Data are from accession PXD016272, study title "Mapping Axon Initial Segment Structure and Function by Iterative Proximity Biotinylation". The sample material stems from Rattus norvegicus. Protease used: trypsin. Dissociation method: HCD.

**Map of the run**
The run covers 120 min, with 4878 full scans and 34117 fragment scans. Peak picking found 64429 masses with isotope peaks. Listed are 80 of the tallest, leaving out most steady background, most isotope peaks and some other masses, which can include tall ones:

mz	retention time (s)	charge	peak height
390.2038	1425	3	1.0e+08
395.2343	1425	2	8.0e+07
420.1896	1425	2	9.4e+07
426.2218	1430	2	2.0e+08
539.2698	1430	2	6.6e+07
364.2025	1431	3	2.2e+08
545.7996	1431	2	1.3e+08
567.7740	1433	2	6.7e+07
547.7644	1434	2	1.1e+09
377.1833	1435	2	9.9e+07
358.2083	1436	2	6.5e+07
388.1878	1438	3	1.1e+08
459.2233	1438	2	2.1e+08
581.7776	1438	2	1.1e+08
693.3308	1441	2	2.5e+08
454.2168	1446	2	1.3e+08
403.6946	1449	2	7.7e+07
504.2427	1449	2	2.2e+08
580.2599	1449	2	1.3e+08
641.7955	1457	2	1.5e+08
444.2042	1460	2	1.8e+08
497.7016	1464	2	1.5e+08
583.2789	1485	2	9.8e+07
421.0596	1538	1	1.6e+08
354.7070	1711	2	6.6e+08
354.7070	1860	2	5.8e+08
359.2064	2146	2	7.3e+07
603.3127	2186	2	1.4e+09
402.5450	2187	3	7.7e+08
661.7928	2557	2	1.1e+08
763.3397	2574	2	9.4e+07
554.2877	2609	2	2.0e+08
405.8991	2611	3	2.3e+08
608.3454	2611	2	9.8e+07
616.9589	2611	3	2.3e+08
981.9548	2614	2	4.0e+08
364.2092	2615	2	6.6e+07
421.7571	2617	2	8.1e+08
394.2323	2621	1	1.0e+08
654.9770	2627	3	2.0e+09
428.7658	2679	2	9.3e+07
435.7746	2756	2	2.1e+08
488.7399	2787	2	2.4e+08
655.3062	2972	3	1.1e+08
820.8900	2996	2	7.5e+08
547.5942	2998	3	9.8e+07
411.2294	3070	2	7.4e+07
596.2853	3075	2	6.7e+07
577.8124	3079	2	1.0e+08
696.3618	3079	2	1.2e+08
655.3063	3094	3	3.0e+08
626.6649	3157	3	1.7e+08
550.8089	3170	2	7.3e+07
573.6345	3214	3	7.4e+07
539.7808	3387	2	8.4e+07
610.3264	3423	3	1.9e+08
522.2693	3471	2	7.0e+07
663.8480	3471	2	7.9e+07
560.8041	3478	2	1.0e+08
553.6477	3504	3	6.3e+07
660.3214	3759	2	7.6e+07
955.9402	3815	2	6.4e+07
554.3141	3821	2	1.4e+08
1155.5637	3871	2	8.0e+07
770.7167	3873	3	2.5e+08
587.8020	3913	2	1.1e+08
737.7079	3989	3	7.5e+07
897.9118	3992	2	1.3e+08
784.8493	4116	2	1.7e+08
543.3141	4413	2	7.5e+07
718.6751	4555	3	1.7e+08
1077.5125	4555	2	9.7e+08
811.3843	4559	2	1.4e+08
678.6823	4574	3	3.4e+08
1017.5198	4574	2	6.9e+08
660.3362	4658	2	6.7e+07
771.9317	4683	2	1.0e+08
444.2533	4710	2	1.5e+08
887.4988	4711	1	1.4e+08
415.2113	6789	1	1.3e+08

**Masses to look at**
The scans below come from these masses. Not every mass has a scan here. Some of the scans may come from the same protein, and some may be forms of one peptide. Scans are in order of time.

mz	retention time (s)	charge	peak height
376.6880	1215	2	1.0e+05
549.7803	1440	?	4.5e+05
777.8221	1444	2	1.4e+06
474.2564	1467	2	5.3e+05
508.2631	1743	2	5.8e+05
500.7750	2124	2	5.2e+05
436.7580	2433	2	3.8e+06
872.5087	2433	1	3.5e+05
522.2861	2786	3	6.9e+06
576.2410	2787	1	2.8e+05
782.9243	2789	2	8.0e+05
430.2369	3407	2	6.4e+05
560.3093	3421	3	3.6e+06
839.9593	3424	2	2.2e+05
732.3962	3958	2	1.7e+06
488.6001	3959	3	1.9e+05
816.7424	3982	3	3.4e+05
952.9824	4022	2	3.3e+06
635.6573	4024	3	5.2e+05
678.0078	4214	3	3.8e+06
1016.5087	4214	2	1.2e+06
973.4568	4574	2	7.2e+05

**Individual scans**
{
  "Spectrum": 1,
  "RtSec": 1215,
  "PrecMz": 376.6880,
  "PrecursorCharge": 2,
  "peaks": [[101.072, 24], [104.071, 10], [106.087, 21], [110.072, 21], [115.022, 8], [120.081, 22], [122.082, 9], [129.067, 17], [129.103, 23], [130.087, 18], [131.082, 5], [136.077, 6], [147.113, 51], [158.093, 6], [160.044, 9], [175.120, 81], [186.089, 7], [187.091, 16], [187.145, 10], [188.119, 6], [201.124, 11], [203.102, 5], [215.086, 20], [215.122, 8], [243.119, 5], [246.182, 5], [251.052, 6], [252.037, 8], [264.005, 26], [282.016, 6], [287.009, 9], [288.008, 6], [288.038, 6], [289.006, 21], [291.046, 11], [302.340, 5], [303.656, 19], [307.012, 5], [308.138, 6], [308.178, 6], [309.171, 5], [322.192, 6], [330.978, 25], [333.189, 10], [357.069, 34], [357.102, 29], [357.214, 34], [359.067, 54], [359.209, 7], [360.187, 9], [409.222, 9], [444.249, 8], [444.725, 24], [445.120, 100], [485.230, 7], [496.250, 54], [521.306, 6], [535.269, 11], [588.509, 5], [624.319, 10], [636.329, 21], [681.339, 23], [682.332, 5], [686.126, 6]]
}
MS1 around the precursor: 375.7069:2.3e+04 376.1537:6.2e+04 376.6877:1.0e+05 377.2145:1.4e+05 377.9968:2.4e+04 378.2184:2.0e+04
Peaks accounted for: 101.072: a2+ | 120.081: imm. F | 129.067: b2+ | 158.093: y1-NH3+ | 175.120: y1+ | 303.656: y5-H2O++ | 322.192: y2+ | 409.222: y3+ | 496.250: y4+ | 624.319: y5+ | 681.339: y6+
Proposed peptide: AGQSSFR (prob. 99%)
Protein: Paralemmin A kinase anchor protein (Pakap, A0A8I6A5A3)

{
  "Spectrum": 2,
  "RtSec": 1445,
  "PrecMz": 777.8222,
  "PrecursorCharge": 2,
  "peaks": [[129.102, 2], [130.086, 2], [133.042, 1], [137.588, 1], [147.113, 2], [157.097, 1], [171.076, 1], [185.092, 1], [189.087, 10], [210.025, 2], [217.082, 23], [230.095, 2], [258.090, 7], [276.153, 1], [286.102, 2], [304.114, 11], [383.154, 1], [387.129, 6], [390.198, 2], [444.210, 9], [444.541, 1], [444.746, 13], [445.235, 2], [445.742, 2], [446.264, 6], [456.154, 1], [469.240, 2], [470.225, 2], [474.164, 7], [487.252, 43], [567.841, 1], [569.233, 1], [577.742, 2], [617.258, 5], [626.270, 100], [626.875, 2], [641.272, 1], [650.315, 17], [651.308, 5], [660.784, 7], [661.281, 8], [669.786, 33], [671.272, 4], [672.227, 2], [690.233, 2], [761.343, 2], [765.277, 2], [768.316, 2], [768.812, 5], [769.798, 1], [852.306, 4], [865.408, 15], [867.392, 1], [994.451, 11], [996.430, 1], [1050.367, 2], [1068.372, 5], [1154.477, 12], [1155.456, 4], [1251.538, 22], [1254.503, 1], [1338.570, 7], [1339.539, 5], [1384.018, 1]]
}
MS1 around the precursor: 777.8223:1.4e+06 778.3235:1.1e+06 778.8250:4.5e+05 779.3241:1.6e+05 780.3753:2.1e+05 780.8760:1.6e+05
Peaks accounted for: 129.102: y1-H2O+ | 130.086: y1-NH3+ | 133.042: imm. C(cam) | 147.113: y1+ | 157.097: internal-SP-CO | 185.092: internal-SP | 189.087: a2+ | 217.082: b2+ | 230.095: internal-PC[+57.0215]-CO | 258.090: internal-PC[+57.0215] | 276.153: y2+ | 286.102: b3-H2O+ | 304.114: b3+ | 383.154: b4-H2O+ | 390.198: y3+ | 469.240: y4-H2O+ | 470.225: y4-NH3+ | 474.164: internal-ESPC[+57.0215] | 487.252: y4+ | 569.233: y9-NH3++ | 577.742: y9++ | 617.258: y10-H2O++ | 626.270: y10++ | 650.315: y5+ | 660.784: y11-H2O++ | 661.281: y11-NH3++ | 669.786: y11++ | 672.227: b6-H2O+ | 690.233: b6+ | 761.343: y6-NH3+ | 768.812: p-H2O++ | 865.408: y7+ | 994.451: y8+ | 1154.477: y9+ | 1251.538: y10+ | 1338.570: y11+
Proposed peptide: SESPC[+57.0215]ESQYPNEK (prob. 99%)
Protein: THO complex subunit 2 (Thoc2, A0A0G2K8V3)

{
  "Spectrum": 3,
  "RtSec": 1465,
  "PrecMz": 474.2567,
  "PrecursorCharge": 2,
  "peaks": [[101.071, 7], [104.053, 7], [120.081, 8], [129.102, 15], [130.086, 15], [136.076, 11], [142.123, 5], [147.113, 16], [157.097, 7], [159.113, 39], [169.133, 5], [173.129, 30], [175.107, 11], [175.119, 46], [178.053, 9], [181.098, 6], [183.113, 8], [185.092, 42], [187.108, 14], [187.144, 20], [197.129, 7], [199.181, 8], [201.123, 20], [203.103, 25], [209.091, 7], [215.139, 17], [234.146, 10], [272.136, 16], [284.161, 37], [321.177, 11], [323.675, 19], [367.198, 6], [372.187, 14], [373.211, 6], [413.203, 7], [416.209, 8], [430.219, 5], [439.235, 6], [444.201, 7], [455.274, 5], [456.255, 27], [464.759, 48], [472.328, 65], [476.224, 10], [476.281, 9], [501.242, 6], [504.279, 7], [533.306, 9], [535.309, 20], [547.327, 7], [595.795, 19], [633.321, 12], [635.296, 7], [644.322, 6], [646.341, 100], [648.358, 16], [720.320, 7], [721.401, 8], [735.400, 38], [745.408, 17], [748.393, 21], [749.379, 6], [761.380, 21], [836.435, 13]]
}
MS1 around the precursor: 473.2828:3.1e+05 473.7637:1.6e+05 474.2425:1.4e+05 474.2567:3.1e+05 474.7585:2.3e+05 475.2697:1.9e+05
Peaks accounted for: 129.102: y1-H2O+ | 130.086: y1-NH3+ | 147.113: y1+ | 175.107: a2+ | 185.092: b2-H2O+ | 203.103: b2+ | 234.146: y2+ | 284.161: b3-H2O+ | 323.675: y6++ | 373.211: y7++ | 413.203: internal-PSVE | 646.341: y6+ | 745.408: y7+
Proposed peptide: TTVPSVESK (prob. 99%)
Protein: THO complex subunit 2 (Thoc2, A0A0G2K8V3)

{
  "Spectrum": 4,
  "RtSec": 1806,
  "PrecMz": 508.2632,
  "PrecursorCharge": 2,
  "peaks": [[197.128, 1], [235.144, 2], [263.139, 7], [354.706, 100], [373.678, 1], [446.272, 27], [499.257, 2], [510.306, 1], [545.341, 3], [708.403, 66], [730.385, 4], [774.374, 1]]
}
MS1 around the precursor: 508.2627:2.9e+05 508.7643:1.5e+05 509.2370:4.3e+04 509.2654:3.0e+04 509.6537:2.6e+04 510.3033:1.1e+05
Peaks accounted for: 499.257: p-H2O++ | 774.374: y6+
Proposed peptide: QLEDNIQR (prob. 60%)
Protein: Paralemmin A kinase anchor protein (Pakap, A0A8I6A5A3), if the peptide is right

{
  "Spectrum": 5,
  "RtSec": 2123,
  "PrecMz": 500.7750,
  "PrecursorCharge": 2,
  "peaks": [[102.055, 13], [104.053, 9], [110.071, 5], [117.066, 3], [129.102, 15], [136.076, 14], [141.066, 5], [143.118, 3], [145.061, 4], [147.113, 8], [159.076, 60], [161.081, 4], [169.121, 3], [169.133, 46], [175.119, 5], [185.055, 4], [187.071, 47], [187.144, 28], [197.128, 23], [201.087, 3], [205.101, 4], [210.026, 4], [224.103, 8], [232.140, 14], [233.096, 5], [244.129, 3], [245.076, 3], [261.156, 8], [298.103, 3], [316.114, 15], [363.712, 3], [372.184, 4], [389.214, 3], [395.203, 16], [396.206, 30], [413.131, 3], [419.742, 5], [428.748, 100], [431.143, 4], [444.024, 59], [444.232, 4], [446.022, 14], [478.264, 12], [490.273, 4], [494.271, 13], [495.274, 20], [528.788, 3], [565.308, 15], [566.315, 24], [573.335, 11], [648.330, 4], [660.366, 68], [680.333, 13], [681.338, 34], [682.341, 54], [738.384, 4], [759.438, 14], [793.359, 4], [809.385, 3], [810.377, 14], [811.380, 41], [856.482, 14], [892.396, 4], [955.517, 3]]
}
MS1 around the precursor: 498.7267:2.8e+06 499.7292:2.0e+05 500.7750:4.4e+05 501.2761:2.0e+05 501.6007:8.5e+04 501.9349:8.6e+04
Peaks accounted for: 117.066: a2+ | 129.102: y1-H2O+ | 145.061: b2+ | 147.113: y1+ | 224.103: b3-H2O+ | 244.129: y2-NH3+ | 261.156: y2+ | 372.184: y3-NH3+ | 389.214: y3+ | 419.742: y8-H2O++ | 428.748: y8++ | 573.335: y5+ | 660.366: y6+ | 759.438: y7+ | 856.482: y8+
Proposed peptide: GSPVSALQNK (prob. 99%)
Protein: THO complex subunit 2 (Thoc2, A0A0G2K8V3)

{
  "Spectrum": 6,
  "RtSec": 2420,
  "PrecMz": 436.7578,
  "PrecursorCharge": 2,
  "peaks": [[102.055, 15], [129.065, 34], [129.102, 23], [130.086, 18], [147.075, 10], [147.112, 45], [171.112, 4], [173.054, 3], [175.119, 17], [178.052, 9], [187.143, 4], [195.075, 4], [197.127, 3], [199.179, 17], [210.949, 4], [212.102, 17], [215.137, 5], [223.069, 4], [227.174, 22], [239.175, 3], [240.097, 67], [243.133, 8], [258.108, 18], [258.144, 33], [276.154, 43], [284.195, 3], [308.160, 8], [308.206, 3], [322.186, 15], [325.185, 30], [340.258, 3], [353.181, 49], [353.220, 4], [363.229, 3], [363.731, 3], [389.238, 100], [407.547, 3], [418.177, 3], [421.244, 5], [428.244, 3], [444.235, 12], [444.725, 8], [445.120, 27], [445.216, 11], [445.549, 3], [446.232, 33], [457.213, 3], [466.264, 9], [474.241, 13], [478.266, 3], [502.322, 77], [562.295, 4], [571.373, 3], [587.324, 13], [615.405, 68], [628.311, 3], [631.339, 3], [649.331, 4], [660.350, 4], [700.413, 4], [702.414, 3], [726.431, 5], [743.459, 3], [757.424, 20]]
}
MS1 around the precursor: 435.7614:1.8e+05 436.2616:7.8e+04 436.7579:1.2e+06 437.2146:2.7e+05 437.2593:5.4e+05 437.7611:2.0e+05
Peaks accounted for: 102.055: a1+ | 129.102: y1-H2O+ | 130.086: y1-NH3+ | 147.112: y1+ | 199.179: internal-II-CO | 215.137: internal-LE-CO | 227.174: internal-II | 240.097: b2-H2O+ | 243.133: internal-LE | 258.108: b2+ | 258.144: y2-H2O+ | 276.154: y2+ | 308.206: y5++ | 340.258: internal-IIL | 353.181: b3-H2O+ | 363.229: y6-H2O++ | 389.238: y3+ | 428.244: p-NH3++ | 466.264: b4-H2O+ | 502.322: y4+ | 615.405: y5+ | 726.431: y6-NH3+ | 743.459: y6+
Proposed peptide: EQIILEK (prob. 99%)
Protein: Paralemmin A kinase anchor protein (Pakap, A0A8I6A5A3)

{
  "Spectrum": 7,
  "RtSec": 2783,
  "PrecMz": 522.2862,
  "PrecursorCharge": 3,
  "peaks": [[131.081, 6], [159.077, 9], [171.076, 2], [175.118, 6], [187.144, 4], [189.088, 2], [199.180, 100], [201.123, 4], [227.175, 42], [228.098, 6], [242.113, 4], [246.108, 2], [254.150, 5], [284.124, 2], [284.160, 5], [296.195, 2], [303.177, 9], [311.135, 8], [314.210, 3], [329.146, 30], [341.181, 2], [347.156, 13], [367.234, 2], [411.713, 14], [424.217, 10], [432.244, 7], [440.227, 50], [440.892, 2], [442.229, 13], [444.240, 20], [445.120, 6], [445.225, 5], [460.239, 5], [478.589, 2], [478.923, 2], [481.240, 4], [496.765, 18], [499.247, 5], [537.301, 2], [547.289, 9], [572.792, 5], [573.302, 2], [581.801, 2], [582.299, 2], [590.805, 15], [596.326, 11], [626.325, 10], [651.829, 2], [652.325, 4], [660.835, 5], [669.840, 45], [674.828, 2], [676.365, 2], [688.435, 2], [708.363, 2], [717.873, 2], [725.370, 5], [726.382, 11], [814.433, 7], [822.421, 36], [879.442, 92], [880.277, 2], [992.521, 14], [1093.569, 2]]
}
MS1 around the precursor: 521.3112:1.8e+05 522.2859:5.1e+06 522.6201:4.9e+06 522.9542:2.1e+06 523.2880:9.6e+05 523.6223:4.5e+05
Peaks accounted for: 131.081: internal-SA-CO | 159.077: internal-SA | 171.076: internal-ST-H2O | 175.118: y1+ | 189.088: internal-ST | 199.180: a2+ | 201.123: internal-LS | 227.175: b2+ | 228.098: internal-SAS-H2O | 246.108: internal-SAS | 284.124: internal-GPE | 296.195: b3-H2O+ | 303.177: y2+ | 314.210: b3+ | 347.156: internal-SAST | 367.234: b4-H2O+ | 411.713: y7++ | 440.227: y8++ | 496.765: y9++ | 547.289: y10++ | 581.801: y11-H2O++ | 582.299: y11-NH3++ | 590.805: y11++ | 596.326: y5+ | 626.325: y12++ | 660.835: y13-H2O++ | 669.840: y13++ | 717.873: y14-NH3++ | 725.370: y6+ | 726.382: y14++ | 822.421: y7+ | 879.442: y8+ | 992.521: y9+ | 1093.569: y10+
Proposed peptide: ILSASTIGPEGVHQR (prob. 99%)
Protein: Paralemmin A kinase anchor protein (Pakap, A0A8I6A5A3)

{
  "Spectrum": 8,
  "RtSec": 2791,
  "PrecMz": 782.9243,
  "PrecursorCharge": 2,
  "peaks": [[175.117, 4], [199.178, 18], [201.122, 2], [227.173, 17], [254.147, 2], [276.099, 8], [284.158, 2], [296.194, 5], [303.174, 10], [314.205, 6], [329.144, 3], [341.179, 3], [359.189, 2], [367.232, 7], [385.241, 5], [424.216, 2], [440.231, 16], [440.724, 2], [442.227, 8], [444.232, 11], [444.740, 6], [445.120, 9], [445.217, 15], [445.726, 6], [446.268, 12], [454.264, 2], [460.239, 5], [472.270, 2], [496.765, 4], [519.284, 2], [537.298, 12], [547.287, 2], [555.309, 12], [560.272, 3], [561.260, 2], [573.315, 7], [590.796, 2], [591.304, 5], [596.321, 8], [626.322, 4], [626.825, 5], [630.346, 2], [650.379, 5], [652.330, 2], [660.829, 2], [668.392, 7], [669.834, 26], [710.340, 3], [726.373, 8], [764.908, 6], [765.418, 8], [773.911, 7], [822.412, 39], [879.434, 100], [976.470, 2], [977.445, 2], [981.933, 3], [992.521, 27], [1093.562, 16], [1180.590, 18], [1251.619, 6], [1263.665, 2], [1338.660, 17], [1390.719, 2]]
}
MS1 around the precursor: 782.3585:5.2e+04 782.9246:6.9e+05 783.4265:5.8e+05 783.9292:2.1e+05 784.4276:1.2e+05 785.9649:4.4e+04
The same neutral mass as scan 7, in a different charge state and at about the same time. Recurring here: scan 7's y9+, y9++, y10+, y10++, y11++, y12++, y13++ and y14++.
Peaks accounted for: 175.117: y1+ | 199.178: a2+ | 201.122: internal-LS | 227.173: b2+ | 296.194: b3-H2O+ | 303.174: y2+ | 314.205: b3+ | 359.189: internal-LSAS | 367.232: b4-H2O+ | 385.241: b4+ | 440.231: y3+ | 454.264: b5-H2O+ | 472.270: b5+ | 496.765: y9++ | 547.287: y10++ | 555.309: b6-H2O+ | 573.315: b6+ | 590.796: y11++ | 596.321: y5+ | 626.322: y12++ | 626.825: y12++ isotope | 660.829: y13-H2O++ | 668.392: b7-H2O+ | 669.834: y13++ | 726.373: y14++ | 773.911: p-H2O++ | 822.412: y7+ | 879.434: y8+ | 992.521: y9+ | 1093.562: y10+ | 1180.590: y11+ | 1251.619: y12+ | 1338.660: y13+ | 1390.719: b14+
Proposed peptide: ILSASTIGPEGVHQR (prob. 99%)
Protein: Paralemmin A kinase anchor protein (Pakap, A0A8I6A5A3)

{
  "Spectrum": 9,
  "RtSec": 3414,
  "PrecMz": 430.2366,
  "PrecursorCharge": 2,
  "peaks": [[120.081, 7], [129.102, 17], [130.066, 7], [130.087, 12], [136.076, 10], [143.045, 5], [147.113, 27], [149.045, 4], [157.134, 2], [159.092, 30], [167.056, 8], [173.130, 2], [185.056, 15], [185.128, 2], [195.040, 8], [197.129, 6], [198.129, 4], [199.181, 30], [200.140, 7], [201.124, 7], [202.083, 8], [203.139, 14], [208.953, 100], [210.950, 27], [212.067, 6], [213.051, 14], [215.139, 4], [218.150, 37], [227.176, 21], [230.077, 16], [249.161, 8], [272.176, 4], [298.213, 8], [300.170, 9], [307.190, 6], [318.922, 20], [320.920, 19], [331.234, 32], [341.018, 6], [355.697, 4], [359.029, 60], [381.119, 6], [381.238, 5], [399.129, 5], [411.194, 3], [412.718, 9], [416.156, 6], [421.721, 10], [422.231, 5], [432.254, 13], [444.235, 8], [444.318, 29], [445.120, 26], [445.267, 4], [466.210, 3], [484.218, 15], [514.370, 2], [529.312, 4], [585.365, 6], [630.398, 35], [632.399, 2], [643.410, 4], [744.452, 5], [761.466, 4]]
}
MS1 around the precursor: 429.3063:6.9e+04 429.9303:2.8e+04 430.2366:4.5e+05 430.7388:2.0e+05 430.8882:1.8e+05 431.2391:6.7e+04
Peaks accounted for: 129.102: y1-H2O+ | 130.087: y1-NH3+ | 147.113: y1+ | 159.092: imm. W | 200.140: y2-H2O+ | 201.124: y2-NH3+ | 202.083: a2+ | 212.067: b2-H2O+ | 213.051: b2-NH3+ | 218.150: y2+ | 230.077: b2+ | 298.213: internal-LLA | 307.190: y5-NH3++ | 331.234: y3+ | 399.129: b3-NH3+ | 416.156: b3+ | 421.721: p-NH3++ | 444.318: y4+ | 630.398: y5+
Proposed peptide: DNWLLAK (prob. 99%)
Protein: THO complex subunit 2 (Thoc2, A0A0G2K8V3)

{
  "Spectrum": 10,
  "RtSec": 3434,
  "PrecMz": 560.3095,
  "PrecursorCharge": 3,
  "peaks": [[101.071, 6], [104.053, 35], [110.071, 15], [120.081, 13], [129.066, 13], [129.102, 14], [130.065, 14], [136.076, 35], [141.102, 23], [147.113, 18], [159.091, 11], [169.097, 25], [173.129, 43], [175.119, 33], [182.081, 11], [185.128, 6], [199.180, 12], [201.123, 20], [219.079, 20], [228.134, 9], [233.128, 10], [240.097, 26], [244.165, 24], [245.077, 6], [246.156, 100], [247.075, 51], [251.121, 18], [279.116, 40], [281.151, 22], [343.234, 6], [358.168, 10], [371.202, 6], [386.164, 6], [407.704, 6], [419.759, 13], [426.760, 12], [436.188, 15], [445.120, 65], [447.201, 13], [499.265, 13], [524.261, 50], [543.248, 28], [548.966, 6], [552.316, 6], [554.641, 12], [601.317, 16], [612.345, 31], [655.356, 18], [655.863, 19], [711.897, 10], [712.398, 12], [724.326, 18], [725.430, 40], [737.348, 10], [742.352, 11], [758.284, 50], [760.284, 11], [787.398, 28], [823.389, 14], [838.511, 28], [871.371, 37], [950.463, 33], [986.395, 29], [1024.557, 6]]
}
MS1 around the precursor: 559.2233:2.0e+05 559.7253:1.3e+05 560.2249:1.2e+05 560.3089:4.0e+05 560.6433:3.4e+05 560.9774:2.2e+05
Peaks accounted for: 101.071: a1+ | 110.071: imm. H | 129.102: y1-H2O+ | 147.113: y1+ | 240.097: b2-NH3+ | 371.202: y3+ | 419.759: y7++ | 499.265: y4+ | 612.345: y5+ | 655.356: y11++ | 655.863: y11++ isotope | 711.897: y12++ | 712.398: y12++ isotope | 724.326: b6-H2O+ | 725.430: y6+ | 823.389: b7-H2O+ | 838.511: y7+
Proposed peptide: QQLDEQVLLLQHSK (prob. 99%)
Protein: Paralemmin A kinase anchor protein (Pakap, A0A8I6A5A3)

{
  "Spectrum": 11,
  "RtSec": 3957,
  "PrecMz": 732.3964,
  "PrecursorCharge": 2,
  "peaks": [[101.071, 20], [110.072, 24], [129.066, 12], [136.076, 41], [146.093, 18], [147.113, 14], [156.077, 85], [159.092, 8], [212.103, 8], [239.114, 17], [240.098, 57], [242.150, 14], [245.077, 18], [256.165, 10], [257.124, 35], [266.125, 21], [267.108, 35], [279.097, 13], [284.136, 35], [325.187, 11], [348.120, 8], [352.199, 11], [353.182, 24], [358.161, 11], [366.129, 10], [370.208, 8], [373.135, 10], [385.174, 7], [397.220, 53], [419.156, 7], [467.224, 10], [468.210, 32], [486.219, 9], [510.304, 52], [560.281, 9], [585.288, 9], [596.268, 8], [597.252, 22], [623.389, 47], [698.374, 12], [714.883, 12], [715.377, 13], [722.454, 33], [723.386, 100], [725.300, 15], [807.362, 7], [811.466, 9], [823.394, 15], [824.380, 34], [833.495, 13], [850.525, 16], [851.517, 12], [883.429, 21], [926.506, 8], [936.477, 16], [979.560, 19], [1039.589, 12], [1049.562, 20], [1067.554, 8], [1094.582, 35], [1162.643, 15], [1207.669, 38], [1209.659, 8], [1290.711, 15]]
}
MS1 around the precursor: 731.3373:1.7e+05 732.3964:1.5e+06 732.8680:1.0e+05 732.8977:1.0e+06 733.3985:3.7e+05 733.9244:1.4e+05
Relative to scan 10, this peptide measures about 215.13 Da lighter. Shifted by that mass: scan 10's y3+ to 156.077 (y1+ here), y4+ to 284.136 (y2+ here), y5+ to 397.220 (y3+ here), y6+ to 510.304 (y4+ here), y7+ to 623.389 (y5+ here).
Peaks accounted for: 101.071: a1+ | 110.072: imm. H | 156.077: y1+ | 239.114: b2-H2O+ | 240.098: b2-NH3+ | 242.150: internal-QL | 245.077: internal-DE | 257.124: b2+ | 266.125: y2-H2O+ | 267.108: y2-NH3+ | 284.136: y2+ | 352.199: b3-H2O+ | 353.182: b3-NH3+ | 358.161: internal-LDE | 370.208: b3+ | 373.135: internal-DEQ | 397.220: y3+ | 467.224: b4-H2O+ | 468.210: b4-NH3+ | 486.219: internal-QLDE | 510.304: y4+ | 596.268: b5-H2O+ | 597.252: b5-NH3+ | 623.389: y5+ | 722.454: y6+ | 723.386: p-H2O++ | 823.394: b7-H2O+ | 824.380: b7-NH3+ | 833.495: y7-NH3+ | 850.525: y7+ | 936.477: b8-H2O+ | 979.560: y8+ | 1049.562: b9-H2O+ | 1094.582: y9+ | 1162.643: b10-H2O+ | 1207.669: y10+ | 1290.711: b11-H2O+
Proposed peptide: QQLDEQVLLLQH (prob. 99%)
Protein: Paralemmin A kinase anchor protein (Pakap, A0A8I6A5A3)

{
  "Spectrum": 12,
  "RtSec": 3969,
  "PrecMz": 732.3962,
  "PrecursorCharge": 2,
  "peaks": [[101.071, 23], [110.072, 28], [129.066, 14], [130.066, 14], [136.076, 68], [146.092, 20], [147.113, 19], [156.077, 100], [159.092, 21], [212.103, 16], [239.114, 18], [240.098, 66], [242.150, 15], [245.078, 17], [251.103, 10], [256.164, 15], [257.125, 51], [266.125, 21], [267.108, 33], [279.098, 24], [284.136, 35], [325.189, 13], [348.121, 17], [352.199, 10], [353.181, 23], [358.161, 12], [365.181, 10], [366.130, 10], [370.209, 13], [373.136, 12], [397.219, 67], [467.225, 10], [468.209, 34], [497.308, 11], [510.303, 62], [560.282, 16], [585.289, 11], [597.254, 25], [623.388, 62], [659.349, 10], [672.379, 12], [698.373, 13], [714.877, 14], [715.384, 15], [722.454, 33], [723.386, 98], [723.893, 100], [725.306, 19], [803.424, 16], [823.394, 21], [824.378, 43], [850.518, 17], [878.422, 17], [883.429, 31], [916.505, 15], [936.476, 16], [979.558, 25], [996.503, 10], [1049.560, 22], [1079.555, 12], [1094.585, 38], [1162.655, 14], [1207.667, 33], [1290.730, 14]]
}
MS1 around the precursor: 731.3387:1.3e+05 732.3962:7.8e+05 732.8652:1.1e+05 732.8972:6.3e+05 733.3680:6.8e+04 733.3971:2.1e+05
The same precursor as scan 11 and at about the same time. Shared peaks include that scan's y3+, y4+, y5+, y6+, y7+, y8+, y9+ and y10+.
Peaks accounted for: 101.071: a1+ | 110.072: imm. H | 156.077: y1+ | 239.114: b2-H2O+ | 240.098: b2-NH3+ | 242.150: internal-QL | 245.078: internal-DE | 257.125: b2+ | 266.125: y2-H2O+ | 267.108: y2-NH3+ | 284.136: y2+ | 352.199: b3-H2O+ | 353.181: b3-NH3+ | 358.161: internal-LDE | 370.209: b3+ | 373.136: internal-DEQ | 397.219: y3+ | 467.225: b4-H2O+ | 468.209: b4-NH3+ | 510.303: y4+ | 597.254: b5-NH3+ | 623.388: y5+ | 722.454: y6+ | 723.386: p-H2O++ | 723.893: p-H2O++ isotope | 725.306: b6-NH3+ | 823.394: b7-H2O+ | 824.378: b7-NH3+ | 850.518: y7+ | 936.476: b8-H2O+ | 979.558: y8+ | 1049.560: b9-H2O+ | 1094.585: y9+ | 1162.655: b10-H2O+ | 1207.667: y10+
Proposed peptide: QQLDEQVLLLQH (prob. 99%)
Protein: Paralemmin A kinase anchor protein (Pakap, A0A8I6A5A3)

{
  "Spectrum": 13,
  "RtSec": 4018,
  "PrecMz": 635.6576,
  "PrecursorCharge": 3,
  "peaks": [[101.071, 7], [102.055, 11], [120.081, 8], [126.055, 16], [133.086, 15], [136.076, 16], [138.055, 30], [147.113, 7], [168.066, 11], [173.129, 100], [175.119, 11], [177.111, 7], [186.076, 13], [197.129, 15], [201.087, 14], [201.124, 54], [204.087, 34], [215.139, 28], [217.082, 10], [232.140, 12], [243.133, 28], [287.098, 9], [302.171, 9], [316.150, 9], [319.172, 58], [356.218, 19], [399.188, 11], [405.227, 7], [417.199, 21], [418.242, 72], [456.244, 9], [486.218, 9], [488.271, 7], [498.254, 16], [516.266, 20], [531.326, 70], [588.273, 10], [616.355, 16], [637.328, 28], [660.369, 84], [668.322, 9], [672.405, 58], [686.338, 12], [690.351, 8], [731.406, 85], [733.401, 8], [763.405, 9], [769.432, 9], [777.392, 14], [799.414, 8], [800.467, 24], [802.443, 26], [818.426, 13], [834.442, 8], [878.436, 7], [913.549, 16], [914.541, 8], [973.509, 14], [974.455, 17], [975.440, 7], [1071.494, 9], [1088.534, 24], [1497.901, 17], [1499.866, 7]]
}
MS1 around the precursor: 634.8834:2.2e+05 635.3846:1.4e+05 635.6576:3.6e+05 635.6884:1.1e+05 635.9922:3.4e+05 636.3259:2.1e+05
Peaks accounted for: 102.055: imm. E | 173.129: a2+ | 175.119: y1+ | 197.129: internal-TI-H2O | 201.087: internal-AE | 201.124: b2+ | 215.139: internal-TI | 217.082: internal-TD | 232.140: y2+ | 243.133: internal-EL | 287.098: internal-DGN | 302.171: b3+ | 316.150: internal-VTD | 319.172: y3+ | 399.188: b4-H2O+ | 417.199: b4+ | 418.242: y4+ | 488.271: a5+ | 498.254: b5-H2O+ | 516.266: b5+ | 531.326: y5+ | 660.369: y6+ | 686.338: b7-H2O+ | 731.406: y7+ | 799.414: b8-H2O+ | 802.443: y8+ | 973.509: y10+ | 1088.534: y11+
Proposed peptide: TVTDVSTIDGNAAELVSGR (prob. 99%)
Protein: Paralemmin A kinase anchor protein (Pakap, A0A8I6A5A3)

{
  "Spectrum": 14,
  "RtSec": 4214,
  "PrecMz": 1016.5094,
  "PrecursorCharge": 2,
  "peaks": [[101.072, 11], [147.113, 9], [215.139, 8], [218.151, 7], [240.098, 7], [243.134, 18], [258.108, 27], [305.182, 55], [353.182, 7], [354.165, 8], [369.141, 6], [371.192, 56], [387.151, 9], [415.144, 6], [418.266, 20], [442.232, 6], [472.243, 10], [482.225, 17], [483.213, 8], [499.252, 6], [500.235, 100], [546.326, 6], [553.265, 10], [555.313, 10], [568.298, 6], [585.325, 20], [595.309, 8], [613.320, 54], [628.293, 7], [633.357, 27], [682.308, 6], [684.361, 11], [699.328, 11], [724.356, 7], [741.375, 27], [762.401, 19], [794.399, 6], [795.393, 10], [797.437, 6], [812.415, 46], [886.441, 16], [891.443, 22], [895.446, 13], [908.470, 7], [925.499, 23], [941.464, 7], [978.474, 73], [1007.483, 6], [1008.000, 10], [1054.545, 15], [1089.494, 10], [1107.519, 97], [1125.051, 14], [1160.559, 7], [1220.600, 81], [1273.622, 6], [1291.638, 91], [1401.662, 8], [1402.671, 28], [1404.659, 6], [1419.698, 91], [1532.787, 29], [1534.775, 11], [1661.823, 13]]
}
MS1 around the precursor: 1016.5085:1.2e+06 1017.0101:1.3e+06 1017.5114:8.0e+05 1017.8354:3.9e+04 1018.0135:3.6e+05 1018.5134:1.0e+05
Peaks accounted for: 101.072: imm. Q | 147.113: y1+ | 215.139: a2+ | 218.151: y2+ | 240.098: internal-EQ-H2O | 243.134: b2+ | 258.108: internal-EQ | 305.182: y3+ | 353.182: b3-H2O+ | 354.165: b3-NH3+ | 369.141: internal-EQE-H2O | 371.192: b3+ | 387.151: internal-EQE | 418.266: y4+ | 442.232: internal-EIQA | 472.243: a4+ | 482.225: b4-H2O+ | 483.213: b4-NH3+ | 499.252: internal-QEIQ | 500.235: b4+ | 546.326: y5+ | 585.325: a5+ | 595.309: b5-H2O+ | 613.320: b5+ | 633.357: y6+ | 724.356: b6-NH3+ | 741.375: b6+ | 762.401: y7+ | 794.399: b7-H2O+ | 795.393: b7-NH3+ | 812.415: b7+ | 886.441: y16-H2O++ | 891.443: y8+ | 895.446: y16++ | 908.470: b8-NH3+ | 925.499: b8+ | 978.474: y9+ | 1008.000: p-NH3++ | 1054.545: b9+ | 1107.519: y10+ | 1220.600: y11+ | 1273.622: y12-H2O+ | 1291.638: y12+ | 1402.671: y13-NH3+ | 1419.698: y13+ | 1532.787: y14+ | 1661.823: y15+
Proposed peptide: LEQEIQALESEESQISAK (prob. 99%)
Protein: Paralemmin A kinase anchor protein (Pakap, A0A8I6A5A3)

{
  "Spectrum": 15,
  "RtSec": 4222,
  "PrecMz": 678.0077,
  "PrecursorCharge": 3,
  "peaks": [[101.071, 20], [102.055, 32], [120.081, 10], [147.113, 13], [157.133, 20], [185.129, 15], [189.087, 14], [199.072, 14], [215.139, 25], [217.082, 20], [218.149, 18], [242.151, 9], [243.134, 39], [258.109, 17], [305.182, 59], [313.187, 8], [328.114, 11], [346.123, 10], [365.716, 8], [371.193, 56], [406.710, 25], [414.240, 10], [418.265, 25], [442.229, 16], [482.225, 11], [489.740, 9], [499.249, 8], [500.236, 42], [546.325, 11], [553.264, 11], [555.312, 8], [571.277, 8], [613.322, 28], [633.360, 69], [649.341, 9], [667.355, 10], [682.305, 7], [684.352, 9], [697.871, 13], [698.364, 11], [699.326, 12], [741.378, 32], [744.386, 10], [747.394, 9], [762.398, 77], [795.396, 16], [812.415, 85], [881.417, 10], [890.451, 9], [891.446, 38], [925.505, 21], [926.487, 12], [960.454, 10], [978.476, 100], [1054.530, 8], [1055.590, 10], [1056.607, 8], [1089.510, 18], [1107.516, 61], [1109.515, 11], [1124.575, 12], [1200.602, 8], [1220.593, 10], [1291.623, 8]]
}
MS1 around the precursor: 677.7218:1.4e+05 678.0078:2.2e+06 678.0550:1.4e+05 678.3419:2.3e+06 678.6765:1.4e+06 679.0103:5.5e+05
Same neutral mass as scan 14, in a different charge state and at about the same time. Shared peaks include scan 14's y4+, y5+, y6+, y7+, y8+, y9+, y10+ and y11+.
Peaks accounted for: 101.071: imm. Q | 102.055: imm. E | 147.113: y1+ | 157.133: internal-AL-CO | 185.129: internal-AL | 189.087: internal-ES-CO | 199.072: internal-ES-H2O | 215.139: a2+ | 217.082: internal-ES | 218.149: y2+ | 242.151: internal-IQ | 243.134: b2+ | 258.109: internal-EQ | 305.182: y3+ | 313.187: internal-IQA | 328.114: internal-ESE-H2O | 346.123: internal-ESE | 371.193: b3+ | 418.265: y4+ | 442.229: internal-EIQA | 482.225: b4-H2O+ | 489.740: y9++ | 499.249: internal-QEIQ | 500.236: b4+ | 546.325: y5+ | 613.322: b5+ | 633.360: y6+ | 741.378: b6+ | 744.386: y7-H2O+ | 762.398: y7+ | 795.396: b7-NH3+ | 812.415: b7+ | 891.446: y8+ | 925.505: b8+ | 978.476: y9+ | 1089.510: y10-H2O+ | 1107.516: y10+ | 1220.593: y11+
Proposed peptide: LEQEIQALESEESQISAK (prob. 99%)
Protein: Paralemmin A kinase anchor protein (Pakap, A0A8I6A5A3)

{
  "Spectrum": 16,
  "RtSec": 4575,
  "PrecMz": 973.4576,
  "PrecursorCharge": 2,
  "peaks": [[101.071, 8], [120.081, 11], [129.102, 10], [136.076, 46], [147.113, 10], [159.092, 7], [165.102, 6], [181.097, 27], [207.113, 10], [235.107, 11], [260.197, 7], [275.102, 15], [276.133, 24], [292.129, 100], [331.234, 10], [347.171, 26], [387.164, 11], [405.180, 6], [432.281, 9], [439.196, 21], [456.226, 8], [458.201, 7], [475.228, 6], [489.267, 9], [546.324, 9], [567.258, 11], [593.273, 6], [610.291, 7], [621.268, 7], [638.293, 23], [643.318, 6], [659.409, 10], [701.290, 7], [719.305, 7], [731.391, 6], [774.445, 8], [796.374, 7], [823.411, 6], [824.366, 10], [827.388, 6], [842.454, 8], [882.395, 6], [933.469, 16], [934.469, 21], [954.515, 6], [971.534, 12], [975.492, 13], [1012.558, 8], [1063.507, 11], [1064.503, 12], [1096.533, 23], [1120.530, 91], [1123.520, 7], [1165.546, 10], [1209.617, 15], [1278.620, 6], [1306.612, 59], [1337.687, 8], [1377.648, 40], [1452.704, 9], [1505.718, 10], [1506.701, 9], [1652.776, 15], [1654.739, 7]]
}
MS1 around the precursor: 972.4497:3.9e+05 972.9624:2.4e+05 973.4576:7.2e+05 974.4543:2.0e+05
Peaks accounted for: 120.081: imm. F | 129.102: y1-H2O+ | 136.076: imm. Y | 147.113: y1+ | 207.113: a2+ | 235.107: b2+ | 405.180: b4-H2O+ | 489.267: y4+ | 719.305: b8-H2O+ | 731.391: y6+ | 933.469: y8+ | 1096.533: y9+ | 1209.617: y10+ | 1337.687: y12+ | 1452.704: y13+ | 1505.718: y14-H2O+ | 1506.701: y14-NH3+
Proposed peptide: SFSTADGAIYAMEINVEK (prob. 90%)
Protein: Paralemmin A kinase anchor protein (Pakap, A0A8I6A5A3)
Likely interfering peptide: YQFQAWGEC[+57.0215]DLNTALK, 2+, precursor 972.45. Ions: 260.197: y2+ | 292.129: b2+ | 331.234: y3+ | 432.281: y4+ | 439.196: b3+ | 546.324: y5+ | 567.258: b4+ | 638.293: b5+ | 659.409: y6+ | 824.366: b6+ | 934.469: y8+ | 1063.507: y9+ | 1120.530: y10+ | 1306.612: y11+ | 1377.648: y12+ | 1652.776: y14+

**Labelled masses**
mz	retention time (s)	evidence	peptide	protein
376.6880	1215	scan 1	AGQSSFR	Pakap
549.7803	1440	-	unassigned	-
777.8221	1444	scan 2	SESPC[+57.0215]ESQYPNEK	Thoc2
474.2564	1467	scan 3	TTVPSVESK	Thoc2
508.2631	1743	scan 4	QLEDNIQR (uncertain)	Pakap, if the peptide is right
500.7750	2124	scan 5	GSPVSALQNK	Thoc2
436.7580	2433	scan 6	EQIILEK	Pakap
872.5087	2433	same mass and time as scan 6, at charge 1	EQIILEK	Pakap
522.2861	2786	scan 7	ILSASTIGPEGVHQR	Pakap
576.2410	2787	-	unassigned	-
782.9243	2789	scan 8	ILSASTIGPEGVHQR	Pakap
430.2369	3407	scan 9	DNWLLAK	Thoc2
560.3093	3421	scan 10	QQLDEQVLLLQHSK	Pakap
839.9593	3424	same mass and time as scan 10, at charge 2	QQLDEQVLLLQHSK	Pakap
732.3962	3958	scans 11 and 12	QQLDEQVLLLQH	Pakap
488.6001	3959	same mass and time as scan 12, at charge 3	QQLDEQVLLLQH	Pakap
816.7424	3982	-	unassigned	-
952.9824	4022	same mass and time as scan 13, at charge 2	TVTDVSTIDGNAAELVSGR	Pakap
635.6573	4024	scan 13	TVTDVSTIDGNAAELVSGR	Pakap
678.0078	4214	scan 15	LEQEIQALESEESQISAK	Pakap
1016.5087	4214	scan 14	LEQEIQALESEESQISAK	Pakap
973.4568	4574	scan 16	SFSTADGAIYAMEINVEK	Pakap

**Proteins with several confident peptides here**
- Scans 1, 6, 7, 8, 10, 11, 12, 13, 14, 15 and 16: 8 peptides of Paralemmin A kinase anchor protein (Pakap, A0A8I6A5A3). These scans cover residues 31-44, 89-113, 127-144, 153-167, 208-214 and 322-340 of its 1299 residues. Scan 4 may belong here too.
- Scans 2, 3, 5 and 9: 4 peptides of THO complex subunit 2 (Thoc2, A0A0G2K8V3). These scans cover residues 406-415, 961-967, 1344-1352 and 1541-1553 of its 1621 residues.